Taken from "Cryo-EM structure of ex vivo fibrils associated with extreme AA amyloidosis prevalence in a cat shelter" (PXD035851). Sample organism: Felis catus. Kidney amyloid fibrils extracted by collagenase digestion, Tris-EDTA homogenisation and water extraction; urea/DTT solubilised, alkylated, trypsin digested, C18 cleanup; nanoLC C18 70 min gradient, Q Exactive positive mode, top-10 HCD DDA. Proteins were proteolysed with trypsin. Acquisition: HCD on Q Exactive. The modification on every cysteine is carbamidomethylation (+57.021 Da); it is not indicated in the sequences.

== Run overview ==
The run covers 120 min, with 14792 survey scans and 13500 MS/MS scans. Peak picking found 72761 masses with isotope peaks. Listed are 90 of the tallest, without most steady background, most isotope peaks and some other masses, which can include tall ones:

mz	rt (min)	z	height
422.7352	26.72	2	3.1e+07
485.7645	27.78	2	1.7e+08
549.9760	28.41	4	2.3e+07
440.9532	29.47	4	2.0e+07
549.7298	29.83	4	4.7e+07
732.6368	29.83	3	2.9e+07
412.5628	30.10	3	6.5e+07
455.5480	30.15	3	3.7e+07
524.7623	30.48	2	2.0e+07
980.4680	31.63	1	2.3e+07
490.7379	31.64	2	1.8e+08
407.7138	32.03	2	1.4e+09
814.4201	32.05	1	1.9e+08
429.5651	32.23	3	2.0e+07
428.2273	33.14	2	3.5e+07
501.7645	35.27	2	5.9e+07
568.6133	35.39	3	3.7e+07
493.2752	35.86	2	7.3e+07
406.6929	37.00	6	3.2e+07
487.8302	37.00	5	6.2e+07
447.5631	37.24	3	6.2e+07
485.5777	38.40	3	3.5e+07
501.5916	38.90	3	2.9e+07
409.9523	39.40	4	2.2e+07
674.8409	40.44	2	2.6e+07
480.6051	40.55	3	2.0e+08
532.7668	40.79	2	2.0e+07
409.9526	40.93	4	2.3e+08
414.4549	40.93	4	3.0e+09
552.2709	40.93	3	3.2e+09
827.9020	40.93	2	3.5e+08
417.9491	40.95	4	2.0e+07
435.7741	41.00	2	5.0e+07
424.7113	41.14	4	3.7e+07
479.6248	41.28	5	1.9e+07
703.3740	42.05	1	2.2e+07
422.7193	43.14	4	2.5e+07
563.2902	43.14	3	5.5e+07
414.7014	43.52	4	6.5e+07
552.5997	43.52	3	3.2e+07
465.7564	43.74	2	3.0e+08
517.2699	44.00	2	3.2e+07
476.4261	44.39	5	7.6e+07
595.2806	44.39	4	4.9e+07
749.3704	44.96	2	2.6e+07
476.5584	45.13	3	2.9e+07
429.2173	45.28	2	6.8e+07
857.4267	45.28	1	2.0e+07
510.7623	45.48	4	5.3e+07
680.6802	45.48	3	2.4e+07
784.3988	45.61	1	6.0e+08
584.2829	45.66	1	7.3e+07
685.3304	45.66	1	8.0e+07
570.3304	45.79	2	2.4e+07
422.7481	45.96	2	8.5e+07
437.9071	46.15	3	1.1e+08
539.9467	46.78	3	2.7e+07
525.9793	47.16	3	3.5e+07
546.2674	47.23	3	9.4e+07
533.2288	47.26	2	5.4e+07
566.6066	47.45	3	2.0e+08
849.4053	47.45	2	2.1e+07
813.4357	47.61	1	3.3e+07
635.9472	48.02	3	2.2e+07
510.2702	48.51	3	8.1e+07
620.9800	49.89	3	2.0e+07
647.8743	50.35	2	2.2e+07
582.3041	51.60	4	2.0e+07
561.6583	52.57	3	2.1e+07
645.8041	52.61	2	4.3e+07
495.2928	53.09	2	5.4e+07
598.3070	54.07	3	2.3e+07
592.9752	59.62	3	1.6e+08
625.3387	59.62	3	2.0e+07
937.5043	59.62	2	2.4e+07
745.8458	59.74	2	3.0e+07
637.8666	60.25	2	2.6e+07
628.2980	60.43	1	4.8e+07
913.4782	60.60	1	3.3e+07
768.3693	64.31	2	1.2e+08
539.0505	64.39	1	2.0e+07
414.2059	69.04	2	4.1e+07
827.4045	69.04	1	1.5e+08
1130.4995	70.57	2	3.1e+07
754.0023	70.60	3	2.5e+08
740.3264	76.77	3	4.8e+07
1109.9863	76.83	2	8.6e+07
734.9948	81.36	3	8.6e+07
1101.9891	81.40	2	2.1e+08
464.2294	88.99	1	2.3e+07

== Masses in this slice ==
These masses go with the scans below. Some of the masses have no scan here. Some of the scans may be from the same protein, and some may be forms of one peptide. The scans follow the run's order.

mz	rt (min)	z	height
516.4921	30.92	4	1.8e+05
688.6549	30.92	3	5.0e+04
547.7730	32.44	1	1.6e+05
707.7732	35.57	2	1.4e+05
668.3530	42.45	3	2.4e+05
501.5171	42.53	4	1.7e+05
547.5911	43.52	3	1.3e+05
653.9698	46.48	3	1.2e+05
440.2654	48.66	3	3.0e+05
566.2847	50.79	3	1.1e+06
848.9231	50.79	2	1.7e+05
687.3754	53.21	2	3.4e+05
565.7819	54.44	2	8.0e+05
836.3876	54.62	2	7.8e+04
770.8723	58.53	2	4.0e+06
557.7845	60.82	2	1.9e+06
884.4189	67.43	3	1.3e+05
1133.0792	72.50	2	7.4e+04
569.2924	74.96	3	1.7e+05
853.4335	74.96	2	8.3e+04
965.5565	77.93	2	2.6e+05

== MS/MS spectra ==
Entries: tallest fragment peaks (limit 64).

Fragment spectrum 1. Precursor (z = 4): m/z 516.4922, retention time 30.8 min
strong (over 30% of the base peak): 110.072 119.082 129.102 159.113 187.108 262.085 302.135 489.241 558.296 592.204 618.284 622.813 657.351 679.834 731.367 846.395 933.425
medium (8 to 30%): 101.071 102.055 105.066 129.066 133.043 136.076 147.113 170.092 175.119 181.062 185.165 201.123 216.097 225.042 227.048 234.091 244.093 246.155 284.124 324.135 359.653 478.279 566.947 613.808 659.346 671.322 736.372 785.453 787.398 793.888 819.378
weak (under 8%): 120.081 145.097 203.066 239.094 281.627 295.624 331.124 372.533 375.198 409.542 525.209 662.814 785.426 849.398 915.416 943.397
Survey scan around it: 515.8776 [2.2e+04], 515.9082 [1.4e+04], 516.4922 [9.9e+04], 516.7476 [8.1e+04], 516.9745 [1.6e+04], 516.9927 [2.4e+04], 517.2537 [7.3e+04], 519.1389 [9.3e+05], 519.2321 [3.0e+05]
Annotated peaks:
| m/z | ion |
|---|---|
| 147.113 | y1 |
| 657.351 | y5 |
| 785.453 | y6 |
| 478.279 | y8^2 |
| 558.296 | y9^2 |
| 372.533 | y9^3 |
| 622.813 | y10^2 |
| 679.834 | y11^2 |
| 736.372 | y12^2 |
| 793.888 | y13^2 |
| 262.085 | b2 |
| 592.204 | b5 |
| 129.102 | y1-H2O |
| 613.808 | y10-H2O^2 |
| 671.322 | y11-NH3^2 |
| 849.398 | y14-NH3^2 |
| 234.091 | a2 |
| 331.124 | internal SQD |
| 101.071 | Q immonium |
| 102.055 | E immonium |
| 133.043 | C(cam) immonium |
Sequence: TCSQDLNECGLKPRPCK
P(correct): 99%

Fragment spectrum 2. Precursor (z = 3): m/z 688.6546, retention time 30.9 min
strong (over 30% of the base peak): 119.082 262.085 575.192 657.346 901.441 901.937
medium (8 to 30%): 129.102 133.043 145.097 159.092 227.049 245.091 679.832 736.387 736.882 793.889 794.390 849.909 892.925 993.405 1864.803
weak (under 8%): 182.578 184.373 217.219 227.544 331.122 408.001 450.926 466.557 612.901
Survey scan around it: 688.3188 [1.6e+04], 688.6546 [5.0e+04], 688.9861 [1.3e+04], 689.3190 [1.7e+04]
Annotated peaks:
| m/z | ion |
|---|---|
| 657.346 | y5 |
| 679.832 | y11^2 |
| 736.387 | y12^2 |
| 793.889 | y13^2 |
| 901.441 | y15^2 |
| 262.085 | b2 |
| 129.102 | y1-H2O |
| 892.925 | y15-NH3^2 |
| 331.122 | internal SQD |
| 133.043 | C(cam) immonium |
| 736.882 | y12^2 iso1 |
| 794.390 | y13^2 iso1 |
| 901.937 | y15^2 iso1 |
Sequence: TCSQDLNECGLKPRPCK isolated at M+1
P(correct): 90%

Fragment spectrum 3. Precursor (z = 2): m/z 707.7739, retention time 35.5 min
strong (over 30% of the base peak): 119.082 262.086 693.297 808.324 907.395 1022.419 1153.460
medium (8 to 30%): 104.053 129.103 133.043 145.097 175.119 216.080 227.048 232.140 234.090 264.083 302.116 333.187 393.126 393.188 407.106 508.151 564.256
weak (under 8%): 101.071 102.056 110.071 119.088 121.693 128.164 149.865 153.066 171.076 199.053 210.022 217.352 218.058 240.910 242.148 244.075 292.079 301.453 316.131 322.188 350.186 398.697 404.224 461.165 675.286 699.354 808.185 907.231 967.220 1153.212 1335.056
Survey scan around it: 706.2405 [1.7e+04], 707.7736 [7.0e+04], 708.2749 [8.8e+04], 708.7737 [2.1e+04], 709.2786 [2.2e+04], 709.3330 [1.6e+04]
Annotated peaks:
| m/z | ion |
|---|---|
| 175.119 | y1 |
| 232.140 | y2 |
| 333.187 | y3 |
| 404.224 | y4 |
| 564.256 | y5 |
| 693.297 | y6 |
| 808.324 | y7 |
| 907.395 | y8 |
| 1022.419 | y9 |
| 1153.460 | y10 |
| 262.086 | b2 |
| 393.126 | b3 |
| 508.151 | b4 |
| 675.286 | y6-H2O |
| 244.075 | b2-H2O |
| 234.090 | a2 |
| 264.083 | internal CM-CO |
| 292.079 | internal CM |
| 407.106 | internal CMD |
| 102.056 | E immonium |
| 104.053 | M immonium |
| 133.043 | C(cam) immonium |
Sequence: TCMDVDECATGR
P(correct): 99%

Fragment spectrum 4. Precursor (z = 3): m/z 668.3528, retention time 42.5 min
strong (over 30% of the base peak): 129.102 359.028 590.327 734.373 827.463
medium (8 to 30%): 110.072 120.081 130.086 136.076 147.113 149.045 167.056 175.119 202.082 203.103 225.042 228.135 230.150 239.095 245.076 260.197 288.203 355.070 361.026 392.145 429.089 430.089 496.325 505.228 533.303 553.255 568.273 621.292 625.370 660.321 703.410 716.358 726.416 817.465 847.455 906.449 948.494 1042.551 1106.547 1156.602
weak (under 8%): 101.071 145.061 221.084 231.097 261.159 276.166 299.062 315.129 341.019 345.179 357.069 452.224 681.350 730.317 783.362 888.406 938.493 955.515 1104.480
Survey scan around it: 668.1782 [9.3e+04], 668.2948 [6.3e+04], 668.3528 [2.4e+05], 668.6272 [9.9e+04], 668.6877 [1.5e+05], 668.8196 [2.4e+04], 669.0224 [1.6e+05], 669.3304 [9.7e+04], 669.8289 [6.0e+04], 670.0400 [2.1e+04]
Annotated peaks:
| m/z | ion |
|---|---|
| 147.113 | y1 |
| 260.197 | y2 |
| 496.325 | y4 |
| 625.370 | y5 |
| 726.416 | y6 |
| 827.463 | y7 |
| 955.515 | y8 |
| 1042.551 | y9 |
| 1156.602 | y10 |
| 230.150 | b2 |
| 345.179 | b3 |
| 621.292 | b5 |
| 734.373 | b6 |
| 847.455 | b7 |
| 129.102 | y1-H2O |
| 130.086 | y1-NH3 |
| 938.493 | y8-NH3 |
| 716.358 | b6-H2O |
| 392.145 | internal DEF |
| 505.228 | internal DEFL |
| 101.071 | Q immonium |
| 110.072 | H immonium |
| 120.081 | F immonium |
Sequence: TKDEFLINSQTTEHVIK
P(correct): 99%

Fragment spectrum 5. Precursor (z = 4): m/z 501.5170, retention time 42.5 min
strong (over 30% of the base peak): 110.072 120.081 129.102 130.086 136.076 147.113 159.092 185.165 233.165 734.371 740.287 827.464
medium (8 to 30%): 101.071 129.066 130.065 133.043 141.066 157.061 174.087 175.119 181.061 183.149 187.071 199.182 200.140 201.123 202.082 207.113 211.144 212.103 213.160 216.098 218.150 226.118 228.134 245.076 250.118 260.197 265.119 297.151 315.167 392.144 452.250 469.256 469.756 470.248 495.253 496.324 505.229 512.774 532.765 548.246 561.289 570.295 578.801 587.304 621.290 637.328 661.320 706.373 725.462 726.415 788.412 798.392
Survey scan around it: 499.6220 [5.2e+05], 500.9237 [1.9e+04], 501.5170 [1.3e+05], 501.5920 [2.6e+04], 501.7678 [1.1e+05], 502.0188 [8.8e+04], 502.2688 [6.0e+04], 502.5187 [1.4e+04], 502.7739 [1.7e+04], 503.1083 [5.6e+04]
The same neutral mass as scan 4, in a different charge state and at about the same time. The peaks in common include that scan's b5, b6, y1, y2, y4, y6 and y7.
Annotated peaks:
| m/z | ion |
|---|---|
| 147.113 | y1 |
| 260.197 | y2 |
| 496.324 | y4 |
| 726.415 | y6 |
| 827.464 | y7 |
| 578.801 | y10^2 |
| 621.290 | b5 |
| 734.371 | b6 |
| 129.102 | y1-H2O |
| 130.086 | y1-NH3 |
| 469.256 | y8-H2O^2 |
| 469.756 | y8-NH3^2 |
| 512.774 | y9-H2O^2 |
| 706.373 | a6 |
| 315.167 | internal INS |
| 392.144 | internal DEF |
| 505.229 | internal DEFL |
| 101.071 | Q immonium |
| 110.072 | H immonium |
| 120.081 | F immonium |
Sequence: TKDEFLINSQTTEHVIK
P(correct): 99%

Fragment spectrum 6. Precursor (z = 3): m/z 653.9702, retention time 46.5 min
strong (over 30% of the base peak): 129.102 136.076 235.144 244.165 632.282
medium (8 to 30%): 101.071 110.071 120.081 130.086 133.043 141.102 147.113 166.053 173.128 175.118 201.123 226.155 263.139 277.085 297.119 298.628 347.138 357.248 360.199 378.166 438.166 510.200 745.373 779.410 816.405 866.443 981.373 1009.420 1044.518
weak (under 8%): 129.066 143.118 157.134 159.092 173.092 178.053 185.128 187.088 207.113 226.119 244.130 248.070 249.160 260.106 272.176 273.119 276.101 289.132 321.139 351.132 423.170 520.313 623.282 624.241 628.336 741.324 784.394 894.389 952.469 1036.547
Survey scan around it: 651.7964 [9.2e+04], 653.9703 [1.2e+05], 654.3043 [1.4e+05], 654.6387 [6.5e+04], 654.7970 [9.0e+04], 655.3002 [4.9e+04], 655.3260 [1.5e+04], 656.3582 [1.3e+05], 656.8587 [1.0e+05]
Annotated peaks:
| m/z | ion |
|---|---|
| 147.113 | y1 |
| 244.165 | y2 |
| 357.248 | y3 |
| 520.313 | y4 |
| 779.410 | y6 |
| 866.443 | y7 |
| 1036.547 | y9 |
| 289.132 | b2 |
| 624.241 | b5 |
| 981.373 | b9 |
| 129.102 | y1-H2O |
| 130.086 | y1-NH3 |
| 226.155 | y2-H2O |
| 133.043 | a1 |
| 347.138 | internal SCV |
| 423.170 | internal CVY |
| 510.200 | internal SCVY |
| 101.071 | Q immonium |
| 136.076 | Y immonium |
Sequence: CKDGYQGDGLSCVYIPK
P(correct): 99%

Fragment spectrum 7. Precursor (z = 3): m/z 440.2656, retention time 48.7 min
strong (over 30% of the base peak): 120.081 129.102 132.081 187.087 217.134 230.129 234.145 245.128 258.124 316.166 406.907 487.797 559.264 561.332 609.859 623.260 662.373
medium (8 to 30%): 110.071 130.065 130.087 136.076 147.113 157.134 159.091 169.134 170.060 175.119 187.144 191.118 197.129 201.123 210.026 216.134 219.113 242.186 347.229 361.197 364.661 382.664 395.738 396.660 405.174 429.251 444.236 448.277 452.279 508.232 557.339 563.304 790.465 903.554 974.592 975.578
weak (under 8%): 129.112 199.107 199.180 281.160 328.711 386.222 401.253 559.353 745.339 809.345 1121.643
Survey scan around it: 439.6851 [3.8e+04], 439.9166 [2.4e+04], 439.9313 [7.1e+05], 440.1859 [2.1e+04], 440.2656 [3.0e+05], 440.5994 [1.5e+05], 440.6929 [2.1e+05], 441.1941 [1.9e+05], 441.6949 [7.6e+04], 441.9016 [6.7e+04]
Annotated peaks: none made
Sequence: not identified

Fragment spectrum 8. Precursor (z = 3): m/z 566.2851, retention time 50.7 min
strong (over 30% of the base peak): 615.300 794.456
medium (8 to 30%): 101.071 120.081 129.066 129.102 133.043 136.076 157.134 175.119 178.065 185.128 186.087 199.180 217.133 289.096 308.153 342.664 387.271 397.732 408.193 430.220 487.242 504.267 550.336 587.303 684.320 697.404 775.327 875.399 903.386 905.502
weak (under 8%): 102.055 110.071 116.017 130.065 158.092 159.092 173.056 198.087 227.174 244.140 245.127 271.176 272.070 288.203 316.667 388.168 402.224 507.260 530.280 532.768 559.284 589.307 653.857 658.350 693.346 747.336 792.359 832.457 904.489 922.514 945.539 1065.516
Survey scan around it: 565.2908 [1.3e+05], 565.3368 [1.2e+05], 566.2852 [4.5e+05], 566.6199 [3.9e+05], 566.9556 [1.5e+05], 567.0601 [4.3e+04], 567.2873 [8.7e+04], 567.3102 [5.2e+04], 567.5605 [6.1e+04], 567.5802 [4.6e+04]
Annotated peaks:
| m/z | ion |
|---|---|
| 175.119 | y1 |
| 288.203 | y2 |
| 387.271 | y3 |
| 550.336 | y4 |
| 697.404 | y5 |
| 794.456 | y6 |
| 397.732 | y6^2 |
| 922.514 | y7 |
| 244.140 | b2 |
| 430.220 | b3 |
| 487.242 | b4 |
| 615.300 | b5 |
| 308.153 | b5^2 |
| 775.327 | b6 |
| 388.168 | b6^2 |
| 903.386 | b7 |
| 158.092 | y1-NH3 |
| 271.176 | y2-NH3 |
| 1065.516 | y8-NH3 |
| 402.224 | a3 |
| 587.303 | a5 |
| 747.336 | a6 |
| 875.399 | a7 |
| 186.087 | internal GQ |
| 217.133 | internal PF-CO |
| 245.127 | internal PF |
| 289.096 | internal QC |
| 408.193 | internal PFY |
| 507.260 | internal PFYV |
| 101.071 | Q immonium |
| 120.081 | F immonium |
| 133.043 | C(cam) immonium |
| 136.076 | Y immonium |
| 159.092 | W immonium |
Sequence: RSWGQCQPFYVLR
P(correct): 99%

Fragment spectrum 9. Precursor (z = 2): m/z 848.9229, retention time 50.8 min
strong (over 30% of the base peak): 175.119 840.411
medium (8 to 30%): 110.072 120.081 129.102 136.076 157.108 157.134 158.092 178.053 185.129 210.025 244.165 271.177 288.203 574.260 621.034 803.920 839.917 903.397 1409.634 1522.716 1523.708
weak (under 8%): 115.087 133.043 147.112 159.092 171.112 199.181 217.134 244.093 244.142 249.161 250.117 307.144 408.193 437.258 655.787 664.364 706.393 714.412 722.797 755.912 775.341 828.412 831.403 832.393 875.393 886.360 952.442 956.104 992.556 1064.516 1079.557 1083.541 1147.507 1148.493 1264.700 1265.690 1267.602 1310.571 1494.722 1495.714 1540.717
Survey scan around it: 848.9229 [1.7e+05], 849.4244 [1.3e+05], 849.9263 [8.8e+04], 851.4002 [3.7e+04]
Same neutral mass as scan 8, at another charge and at about the same time. Recurring here: that scan's b2, b6, b7, y1 and y2.
Annotated peaks:
| m/z | ion |
|---|---|
| 175.119 | y1 |
| 288.203 | y2 |
| 1267.602 | y10 |
| 1540.717 | y12 |
| 244.142 | b2 |
| 775.341 | b6 |
| 903.397 | b7 |
| 1147.507 | b9 |
| 574.260 | b9^2 |
| 1310.571 | b10 |
| 655.787 | b10^2 |
| 1409.634 | b11 |
| 1522.716 | b12 |
| 157.108 | y1-H2O |
| 158.092 | y1-NH3 |
| 271.177 | y2-NH3 |
| 1523.708 | y12-NH3 |
| 886.360 | b7-NH3 |
| 875.393 | a7 |
| 1494.722 | a12 |
| 839.917 | precursor-H2O^2 |
| 840.411 | precursor-NH3^2 |
| 408.193 | internal PFY |
| 120.081 | F immonium |
| 133.043 | C(cam) immonium |
| 136.076 | Y immonium |
| 159.092 | W immonium |
| 1495.714 | a12 iso1 |
Sequence: RSWGQCQPFYVLR
P(correct): 99%

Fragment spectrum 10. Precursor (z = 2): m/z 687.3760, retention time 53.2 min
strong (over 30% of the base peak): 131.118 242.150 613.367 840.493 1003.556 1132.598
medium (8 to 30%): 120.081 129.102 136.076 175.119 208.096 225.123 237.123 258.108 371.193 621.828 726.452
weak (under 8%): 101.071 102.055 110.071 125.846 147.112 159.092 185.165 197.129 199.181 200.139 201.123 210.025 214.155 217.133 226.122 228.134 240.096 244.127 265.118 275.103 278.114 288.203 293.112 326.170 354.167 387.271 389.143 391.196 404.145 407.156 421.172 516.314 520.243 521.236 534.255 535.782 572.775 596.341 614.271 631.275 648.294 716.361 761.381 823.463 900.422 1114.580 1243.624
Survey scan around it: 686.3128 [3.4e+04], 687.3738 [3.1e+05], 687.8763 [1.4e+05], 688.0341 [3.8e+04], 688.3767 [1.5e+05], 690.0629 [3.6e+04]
Annotated peaks:
| m/z | ion |
|---|---|
| 175.119 | y1 |
| 288.203 | y2 |
| 387.271 | y3 |
| 516.314 | y4 |
| 613.367 | y5 |
| 726.452 | y6 |
| 840.493 | y7 |
| 1003.556 | y8 |
| 1132.598 | y9 |
| 242.150 | b2 |
| 371.193 | b3 |
| 534.255 | b4 |
| 648.294 | b5 |
| 761.381 | b6 |
| 596.341 | y5-NH3 |
| 823.463 | y7-NH3 |
| 1114.580 | y9-H2O |
| 1243.624 | y10-NH3 |
| 621.828 | y10-H2O^2 |
| 225.123 | b2-NH3 |
| 354.167 | b3-NH3 |
| 631.275 | b5-NH3 |
| 214.155 | a2 |
| 200.139 | internal NI-CO |
| 228.134 | internal NI |
| 240.096 | internal QE-H2O |
| 258.108 | internal QE |
| 265.118 | internal EY-CO |
| 275.103 | internal EY-H2O |
| 278.114 | internal YN |
| 293.112 | internal EY |
| 326.170 | internal PEV |
| 389.143 | internal EYN-H2O |
| 391.196 | internal YNI |
| 407.156 | internal EYN |
| 421.172 | internal QEY |
| 520.243 | internal EYNI |
| 101.071 | Q immonium |
| 102.055 | E immonium |
| 136.076 | Y immonium |
Sequence: LQEYNIPEVIR
P(correct): 99%

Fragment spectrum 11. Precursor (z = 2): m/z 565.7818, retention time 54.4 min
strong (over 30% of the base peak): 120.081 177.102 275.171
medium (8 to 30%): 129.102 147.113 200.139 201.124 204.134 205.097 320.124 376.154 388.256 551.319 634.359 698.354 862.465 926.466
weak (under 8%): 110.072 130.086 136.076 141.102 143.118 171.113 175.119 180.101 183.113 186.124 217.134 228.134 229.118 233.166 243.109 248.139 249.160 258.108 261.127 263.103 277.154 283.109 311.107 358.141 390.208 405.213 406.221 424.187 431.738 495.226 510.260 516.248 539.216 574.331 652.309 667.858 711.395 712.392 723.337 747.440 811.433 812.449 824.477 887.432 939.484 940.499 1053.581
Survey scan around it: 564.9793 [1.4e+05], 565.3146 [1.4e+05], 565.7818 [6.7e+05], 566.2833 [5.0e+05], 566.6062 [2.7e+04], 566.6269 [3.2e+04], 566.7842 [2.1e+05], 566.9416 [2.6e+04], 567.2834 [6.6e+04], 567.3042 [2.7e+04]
Annotated peaks:
| m/z | ion |
|---|---|
| 147.113 | y1 |
| 204.134 | y2 |
| 275.171 | y3 |
| 388.256 | y4 |
| 551.319 | y5 |
| 698.354 | y6 |
| 811.433 | y7 |
| 406.221 | y7^2 |
| 926.466 | y8 |
| 205.097 | b2 |
| 320.124 | b3 |
| 129.102 | y1-H2O |
| 130.086 | y1-NH3 |
| 186.124 | y2-H2O |
| 634.359 | y6-CH4SO |
| 747.440 | y7-CH4SO |
| 862.465 | y8-CH4SO |
| 516.248 | b5-CH4SO |
| 177.102 | a2 |
| 201.124 | internal DL-CO |
| 229.118 | internal DL |
| 249.160 | internal YI-CO |
| 261.127 | internal LM[Oxidation] |
| 263.103 | internal FD |
| 277.154 | internal YI |
| 283.109 | internal M[Oxidation]Y-CO |
| 311.107 | internal M[Oxidation]Y |
| 376.154 | internal DLM[Oxidation] |
| 405.213 | internal YIAG |
| 424.187 | internal LM[Oxidation]Y |
| 495.226 | internal M[Oxidation]YIA |
| 539.216 | internal DLM[Oxidation]Y |
| 120.081 | F immonium |
| 136.076 | Y immonium |
Sequence: GFDLM[Oxidation]YIAGK
P(correct): 99%

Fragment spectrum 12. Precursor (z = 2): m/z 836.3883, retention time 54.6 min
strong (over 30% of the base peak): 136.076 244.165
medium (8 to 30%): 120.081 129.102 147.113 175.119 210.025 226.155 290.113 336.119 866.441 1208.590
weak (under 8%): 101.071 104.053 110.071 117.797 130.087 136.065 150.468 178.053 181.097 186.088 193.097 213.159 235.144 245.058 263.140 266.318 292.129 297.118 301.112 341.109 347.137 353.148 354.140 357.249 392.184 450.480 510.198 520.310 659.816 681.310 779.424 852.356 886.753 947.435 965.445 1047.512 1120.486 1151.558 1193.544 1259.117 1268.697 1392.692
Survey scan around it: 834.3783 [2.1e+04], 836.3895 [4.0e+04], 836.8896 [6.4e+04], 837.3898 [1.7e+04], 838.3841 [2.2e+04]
Relative to scan 6, the neutral mass is about 288.13 Da lighter. Shared peaks include scan 6's y1, y2, y3, y4, y6 and y7. Moved by the same mass: scan 6's b5 to 336.119 (b3 here).
Annotated peaks:
| m/z | ion |
|---|---|
| 147.113 | y1 |
| 244.165 | y2 |
| 357.249 | y3 |
| 520.310 | y4 |
| 779.424 | y6 |
| 866.441 | y7 |
| 1151.558 | y10 |
| 1208.590 | y11 |
| 336.119 | b3 |
| 129.102 | y1-H2O |
| 130.087 | y1-NH3 |
| 226.155 | y2-H2O |
| 659.816 | y12-H2O^2 |
| 186.088 | internal QG |
| 235.144 | internal VY-CO |
| 263.140 | internal VY |
| 292.129 | internal YQ |
| 301.112 | internal QGD |
| 347.137 | internal SCV |
| 510.198 | internal SCVY |
| 101.071 | Q immonium |
| 136.076 | Y immonium |
Sequence: DGYQGDGLSCVYIPK
P(correct): 99%

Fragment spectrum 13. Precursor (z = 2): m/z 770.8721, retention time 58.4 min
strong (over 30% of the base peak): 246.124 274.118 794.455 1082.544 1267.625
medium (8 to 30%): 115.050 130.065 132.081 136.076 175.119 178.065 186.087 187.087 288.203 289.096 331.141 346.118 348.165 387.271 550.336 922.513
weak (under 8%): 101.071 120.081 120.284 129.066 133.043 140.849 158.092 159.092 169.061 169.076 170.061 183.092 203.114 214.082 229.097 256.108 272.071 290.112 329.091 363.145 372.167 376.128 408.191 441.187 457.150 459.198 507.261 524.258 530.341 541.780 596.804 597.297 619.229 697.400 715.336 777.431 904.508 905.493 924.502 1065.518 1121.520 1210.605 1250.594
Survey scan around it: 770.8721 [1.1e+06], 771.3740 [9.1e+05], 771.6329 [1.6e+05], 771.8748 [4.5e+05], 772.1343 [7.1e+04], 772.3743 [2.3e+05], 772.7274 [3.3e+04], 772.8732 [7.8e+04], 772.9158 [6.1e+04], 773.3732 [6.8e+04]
Compared with scan 9, the neutral mass is about 156.10 Da lighter. Shared peaks include scan 9's y1, y2 and y10. Shifted by that mass: scan 9's b6 to 619.229 (b5 here).
Annotated peaks:
| m/z | ion |
|---|---|
| 175.119 | y1 |
| 288.203 | y2 |
| 387.271 | y3 |
| 550.336 | y4 |
| 697.400 | y5 |
| 794.455 | y6 |
| 922.513 | y7 |
| 1082.544 | y8 |
| 541.780 | y8^2 |
| 1210.605 | y9 |
| 1267.625 | y10 |
| 274.118 | b2 |
| 331.141 | b3 |
| 459.198 | b4 |
| 619.229 | b5 |
| 158.092 | y1-NH3 |
| 777.431 | y6-NH3 |
| 905.493 | y7-NH3 |
| 1065.518 | y8-NH3 |
| 597.297 | y9-NH3^2 |
| 1250.594 | y10-NH3 |
| 256.108 | b2-H2O |
| 441.187 | b4-H2O |
| 246.124 | a2 |
| 186.087 | internal GQ |
| 289.096 | internal QC |
| 346.118 | internal GQC |
| 372.167 | internal WGQ |
| 408.191 | internal PFY |
| 507.261 | internal PFYV |
| 101.071 | Q immonium |
| 120.081 | F immonium |
| 133.043 | C(cam) immonium |
| 136.076 | Y immonium |
| 159.092 | W immonium |
Sequence: SWGQCQPFYVLR
P(correct): 99%

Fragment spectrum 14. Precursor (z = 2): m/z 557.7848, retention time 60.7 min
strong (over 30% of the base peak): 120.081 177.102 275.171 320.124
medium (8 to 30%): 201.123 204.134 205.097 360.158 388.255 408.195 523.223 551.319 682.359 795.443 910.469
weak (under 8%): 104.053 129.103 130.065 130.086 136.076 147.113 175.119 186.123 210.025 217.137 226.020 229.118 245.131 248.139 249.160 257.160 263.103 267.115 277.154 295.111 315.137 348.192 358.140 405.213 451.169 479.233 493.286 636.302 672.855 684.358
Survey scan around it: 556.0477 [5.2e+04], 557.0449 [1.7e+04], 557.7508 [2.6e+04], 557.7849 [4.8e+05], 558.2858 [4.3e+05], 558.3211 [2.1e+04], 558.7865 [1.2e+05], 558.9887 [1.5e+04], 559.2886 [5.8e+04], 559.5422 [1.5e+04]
Relative to scan 11, the neutral mass is about 15.99 Da lighter. Recurring here: that scan's b2, b3, y1, y2, y3, y4 and y5. Moved by the same mass: scan 11's y6 to 682.359, y7 to 795.443, y8 to 910.469.
Annotated peaks:
| m/z | ion |
|---|---|
| 147.113 | y1 |
| 204.134 | y2 |
| 275.171 | y3 |
| 388.255 | y4 |
| 551.319 | y5 |
| 682.359 | y6 |
| 795.443 | y7 |
| 910.469 | y8 |
| 205.097 | b2 |
| 320.124 | b3 |
| 129.103 | y1-H2O |
| 130.086 | y1-NH3 |
| 186.123 | y2-H2O |
| 257.160 | y3-H2O |
| 177.102 | a2 |
| 201.123 | internal DL-CO |
| 217.137 | internal LM-CO |
| 229.118 | internal DL |
| 245.131 | internal LM |
| 249.160 | internal YI-CO |
| 263.103 | internal FD |
| 267.115 | internal MY-CO |
| 277.154 | internal YI |
| 295.111 | internal MY |
| 348.192 | internal YIA |
| 360.158 | internal DLM |
| 405.213 | internal YIAG |
| 408.195 | internal LMY |
| 479.233 | internal MYIA |
| 523.223 | internal DLMY |
| 104.053 | M immonium |
| 120.081 | F immonium |
| 136.076 | Y immonium |
Sequence: GFDLMYIAGK
P(correct): 99%

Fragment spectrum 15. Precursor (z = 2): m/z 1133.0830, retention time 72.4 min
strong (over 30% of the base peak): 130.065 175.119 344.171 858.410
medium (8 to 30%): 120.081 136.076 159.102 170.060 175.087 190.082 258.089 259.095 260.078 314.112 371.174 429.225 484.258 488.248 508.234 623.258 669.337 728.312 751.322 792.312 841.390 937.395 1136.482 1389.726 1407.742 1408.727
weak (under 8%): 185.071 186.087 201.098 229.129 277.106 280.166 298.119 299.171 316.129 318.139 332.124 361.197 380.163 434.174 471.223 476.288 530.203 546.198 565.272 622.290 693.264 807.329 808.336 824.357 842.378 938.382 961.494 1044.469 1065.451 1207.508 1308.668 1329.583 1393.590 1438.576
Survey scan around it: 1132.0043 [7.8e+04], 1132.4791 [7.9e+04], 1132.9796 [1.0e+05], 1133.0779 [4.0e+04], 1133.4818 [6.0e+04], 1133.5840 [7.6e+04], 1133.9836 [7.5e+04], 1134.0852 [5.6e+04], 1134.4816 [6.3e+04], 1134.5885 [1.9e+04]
Annotated peaks:
| m/z | ion |
|---|---|
| 190.082 | y2 |
| 318.139 | y3 |
| 488.248 | y5 |
| 858.410 | y8 |
| 961.494 | b9 |
| 1308.668 | b12 |
| 1407.742 | b13 |
| 471.223 | y5-NH3 |
| 841.390 | y8-NH3 |
| 1389.726 | b13-H2O |
| 299.171 | internal LGQ |
| 371.174 | internal PCI |
| 484.258 | internal PCIL |
| 669.337 | internal PCILGQ |
| 120.081 | F immonium |
| 136.076 | Y immonium |
Sequence: GLYGIKDDVFLSVPCILGQNG
P(correct): 85%

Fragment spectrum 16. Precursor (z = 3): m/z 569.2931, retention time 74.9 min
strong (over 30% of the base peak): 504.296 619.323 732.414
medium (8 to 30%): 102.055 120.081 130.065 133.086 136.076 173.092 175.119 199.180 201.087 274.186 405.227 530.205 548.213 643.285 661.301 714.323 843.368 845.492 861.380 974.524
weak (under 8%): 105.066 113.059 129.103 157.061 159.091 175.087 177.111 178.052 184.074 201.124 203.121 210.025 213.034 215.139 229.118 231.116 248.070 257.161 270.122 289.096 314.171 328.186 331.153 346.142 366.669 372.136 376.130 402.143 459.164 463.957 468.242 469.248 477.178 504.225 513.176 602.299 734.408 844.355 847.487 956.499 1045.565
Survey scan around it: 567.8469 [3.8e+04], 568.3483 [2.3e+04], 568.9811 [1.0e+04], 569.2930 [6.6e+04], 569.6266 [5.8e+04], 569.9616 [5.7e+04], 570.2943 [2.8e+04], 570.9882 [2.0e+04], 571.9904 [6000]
Annotated peaks:
| m/z | ion |
|---|---|
| 175.119 | y1 |
| 274.186 | y2 |
| 405.227 | y3 |
| 203.121 | y3^2 |
| 504.296 | y4 |
| 619.323 | y5 |
| 732.414 | y6 |
| 845.492 | y7 |
| 974.524 | y8 |
| 1045.565 | y9 |
| 248.070 | b2 |
| 376.130 | b3 |
| 477.178 | b4 |
| 548.213 | b5 |
| 661.301 | b6 |
| 861.380 | b8 |
| 257.161 | y2-NH3 |
| 602.299 | y5-NH3 |
| 459.164 | b4-H2O |
| 530.205 | b5-H2O |
| 643.285 | b6-H2O |
| 714.323 | b7-H2O |
| 843.368 | b8-H2O |
| 844.355 | b8-NH3 |
| 173.092 | internal TA |
| 201.087 | internal AE |
| 201.124 | internal LD-CO |
| 229.118 | internal LD |
| 231.116 | internal VM |
| 289.096 | internal CQ |
| 314.171 | internal LAE |
| 328.186 | internal LDV |
| 346.142 | internal DVM |
| 102.055 | E immonium |
Sequence: SCQTALAEILDVMVR
P(correct): 99%

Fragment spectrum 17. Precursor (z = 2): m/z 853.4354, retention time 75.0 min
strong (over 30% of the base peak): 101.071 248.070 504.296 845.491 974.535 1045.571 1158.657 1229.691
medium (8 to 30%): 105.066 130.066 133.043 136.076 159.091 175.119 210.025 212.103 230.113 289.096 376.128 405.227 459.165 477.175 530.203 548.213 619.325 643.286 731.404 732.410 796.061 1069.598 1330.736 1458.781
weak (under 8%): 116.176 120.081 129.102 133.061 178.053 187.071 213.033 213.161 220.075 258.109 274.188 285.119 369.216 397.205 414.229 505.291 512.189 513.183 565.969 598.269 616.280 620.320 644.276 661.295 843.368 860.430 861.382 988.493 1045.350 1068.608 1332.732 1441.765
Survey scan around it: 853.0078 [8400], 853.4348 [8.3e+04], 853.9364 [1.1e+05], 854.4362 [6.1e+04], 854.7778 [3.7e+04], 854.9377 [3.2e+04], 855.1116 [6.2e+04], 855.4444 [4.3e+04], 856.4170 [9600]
The same neutral mass as scan 16, at another charge and at about the same time. The peaks in common include that scan's y2, y3, y4, y5, y6, y7, y8 and y9.
Annotated peaks:
| m/z | ion |
|---|---|
| 175.119 | y1 |
| 274.188 | y2 |
| 405.227 | y3 |
| 504.296 | y4 |
| 619.325 | y5 |
| 732.410 | y6 |
| 845.491 | y7 |
| 974.535 | y8 |
| 1045.571 | y9 |
| 1158.657 | y10 |
| 1229.691 | y11 |
| 1330.736 | y12 |
| 248.070 | b2 |
| 376.128 | b3 |
| 477.175 | b4 |
| 548.213 | b5 |
| 661.295 | b6 |
| 861.382 | b8 |
| 1441.765 | y13-NH3 |
| 459.165 | b4-H2O |
| 530.203 | b5-H2O |
| 643.286 | b6-H2O |
| 644.276 | b6-NH3 |
| 843.368 | b8-H2O |
| 220.075 | a2 |
| 212.103 | internal QT-H2O |
| 230.113 | internal QT |
| 289.096 | internal CQ |
| 101.071 | Q immonium |
| 133.043 | C(cam) immonium |
Sequence: SCQTALAEILDVMVR
P(correct): 99%

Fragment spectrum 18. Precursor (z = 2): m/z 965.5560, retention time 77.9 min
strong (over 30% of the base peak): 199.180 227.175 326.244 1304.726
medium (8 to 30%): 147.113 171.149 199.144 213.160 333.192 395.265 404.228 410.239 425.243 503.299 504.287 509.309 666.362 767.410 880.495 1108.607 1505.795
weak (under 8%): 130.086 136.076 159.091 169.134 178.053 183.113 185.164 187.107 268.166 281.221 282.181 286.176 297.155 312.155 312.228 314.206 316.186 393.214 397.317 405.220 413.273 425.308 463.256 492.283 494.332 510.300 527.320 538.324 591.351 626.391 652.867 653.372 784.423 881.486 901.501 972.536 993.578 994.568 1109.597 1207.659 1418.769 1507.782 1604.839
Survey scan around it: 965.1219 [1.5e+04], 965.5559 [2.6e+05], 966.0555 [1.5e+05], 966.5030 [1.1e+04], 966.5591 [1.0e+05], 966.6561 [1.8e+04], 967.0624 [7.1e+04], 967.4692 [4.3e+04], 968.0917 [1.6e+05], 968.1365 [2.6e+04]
Annotated peaks:
| m/z | ion |
|---|---|
| 147.113 | y1 |
| 333.192 | y2 |
| 404.228 | y3 |
| 503.299 | y4 |
| 666.362 | y5 |
| 767.410 | y6 |
| 880.495 | y7 |
| 993.578 | y8 |
| 1108.607 | y9 |
| 1304.726 | y11 |
| 652.867 | y11^2 |
| 1418.769 | y12 |
| 1505.795 | y13 |
| 227.175 | b2 |
| 326.244 | b3 |
| 425.308 | b4 |
| 626.391 | b6 |
| 130.086 | y1-NH3 |
| 494.332 | b5-H2O |
| 199.180 | a2 |
| 397.317 | a4 |
| 171.149 | internal VV-CO |
| 185.164 | internal LV-CO |
| 187.107 | internal VS |
| 199.144 | internal VV |
| 213.160 | internal LV |
| 268.166 | internal VVS-H2O |
| 286.176 | internal VVS |
| 312.155 | internal PVD |
| 312.228 | internal LVV |
| 538.324 | internal PVDIL |
| 136.076 | Y immonium |
| 159.091 | W immonium |
| 653.372 | y11^2 iso1 |
Sequence: LLVVSNPVDILTYVAWK
P(correct): 98%

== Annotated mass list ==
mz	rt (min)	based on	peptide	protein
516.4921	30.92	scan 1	TCSQDLNECGLKPRPCK	NPNT
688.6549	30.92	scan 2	TCSQDLNECGLKPRPCK isolated at M+1	NPNT
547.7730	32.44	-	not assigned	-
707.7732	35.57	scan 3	TCMDVDECATGR	NPNT
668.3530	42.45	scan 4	TKDEFLINSQTTEHVIK	IARS2
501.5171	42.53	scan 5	TKDEFLINSQTTEHVIK	IARS2
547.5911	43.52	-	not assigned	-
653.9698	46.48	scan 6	CKDGYQGDGLSCVYIPK	NPNT
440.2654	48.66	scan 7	not assigned	-
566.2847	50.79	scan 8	RSWGQCQPFYVLR	NPNT
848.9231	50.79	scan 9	RSWGQCQPFYVLR	NPNT
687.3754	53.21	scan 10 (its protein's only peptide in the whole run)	LQEYNIPEVIR	CDS2 (rests on one peptide)
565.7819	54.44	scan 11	GFDLM[Oxidation]YIAGK	NPNT
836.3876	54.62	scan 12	DGYQGDGLSCVYIPK	NPNT
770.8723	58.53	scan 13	SWGQCQPFYVLR	NPNT
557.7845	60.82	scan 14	GFDLMYIAGK	NPNT
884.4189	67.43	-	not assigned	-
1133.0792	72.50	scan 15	GLYGIKDDVFLSVPCILGQNG	LDHA
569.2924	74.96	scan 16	SCQTALAEILDVMVR	IARS2
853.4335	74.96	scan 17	SCQTALAEILDVMVR	IARS2
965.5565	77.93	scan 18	LLVVSNPVDILTYVAWK	LDHA

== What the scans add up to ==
- Scans 1, 2, 3, 6, 8, 9, 11, 12, 13 and 14: 7 peptides of Nephronectin (NPNT, A0ABI7Z1B1). These scans cover residues 51-63, 102-118, 183-194, 217-226 and 259-275 of its 581 residues.
- Scans 4, 5, 16 and 17: 2 peptides of isoleucine--tRNA ligase (IARS2, A0ABI7W322). These scans cover residues 566-582 and 845-859 of its 1040 residues.
- Scans 15 and 18: 2 peptides of L-lactate dehydrogenase (LDHA, A0ABI7YCM0). These scans cover residues 162-178 and 308-328 of its 361 residues.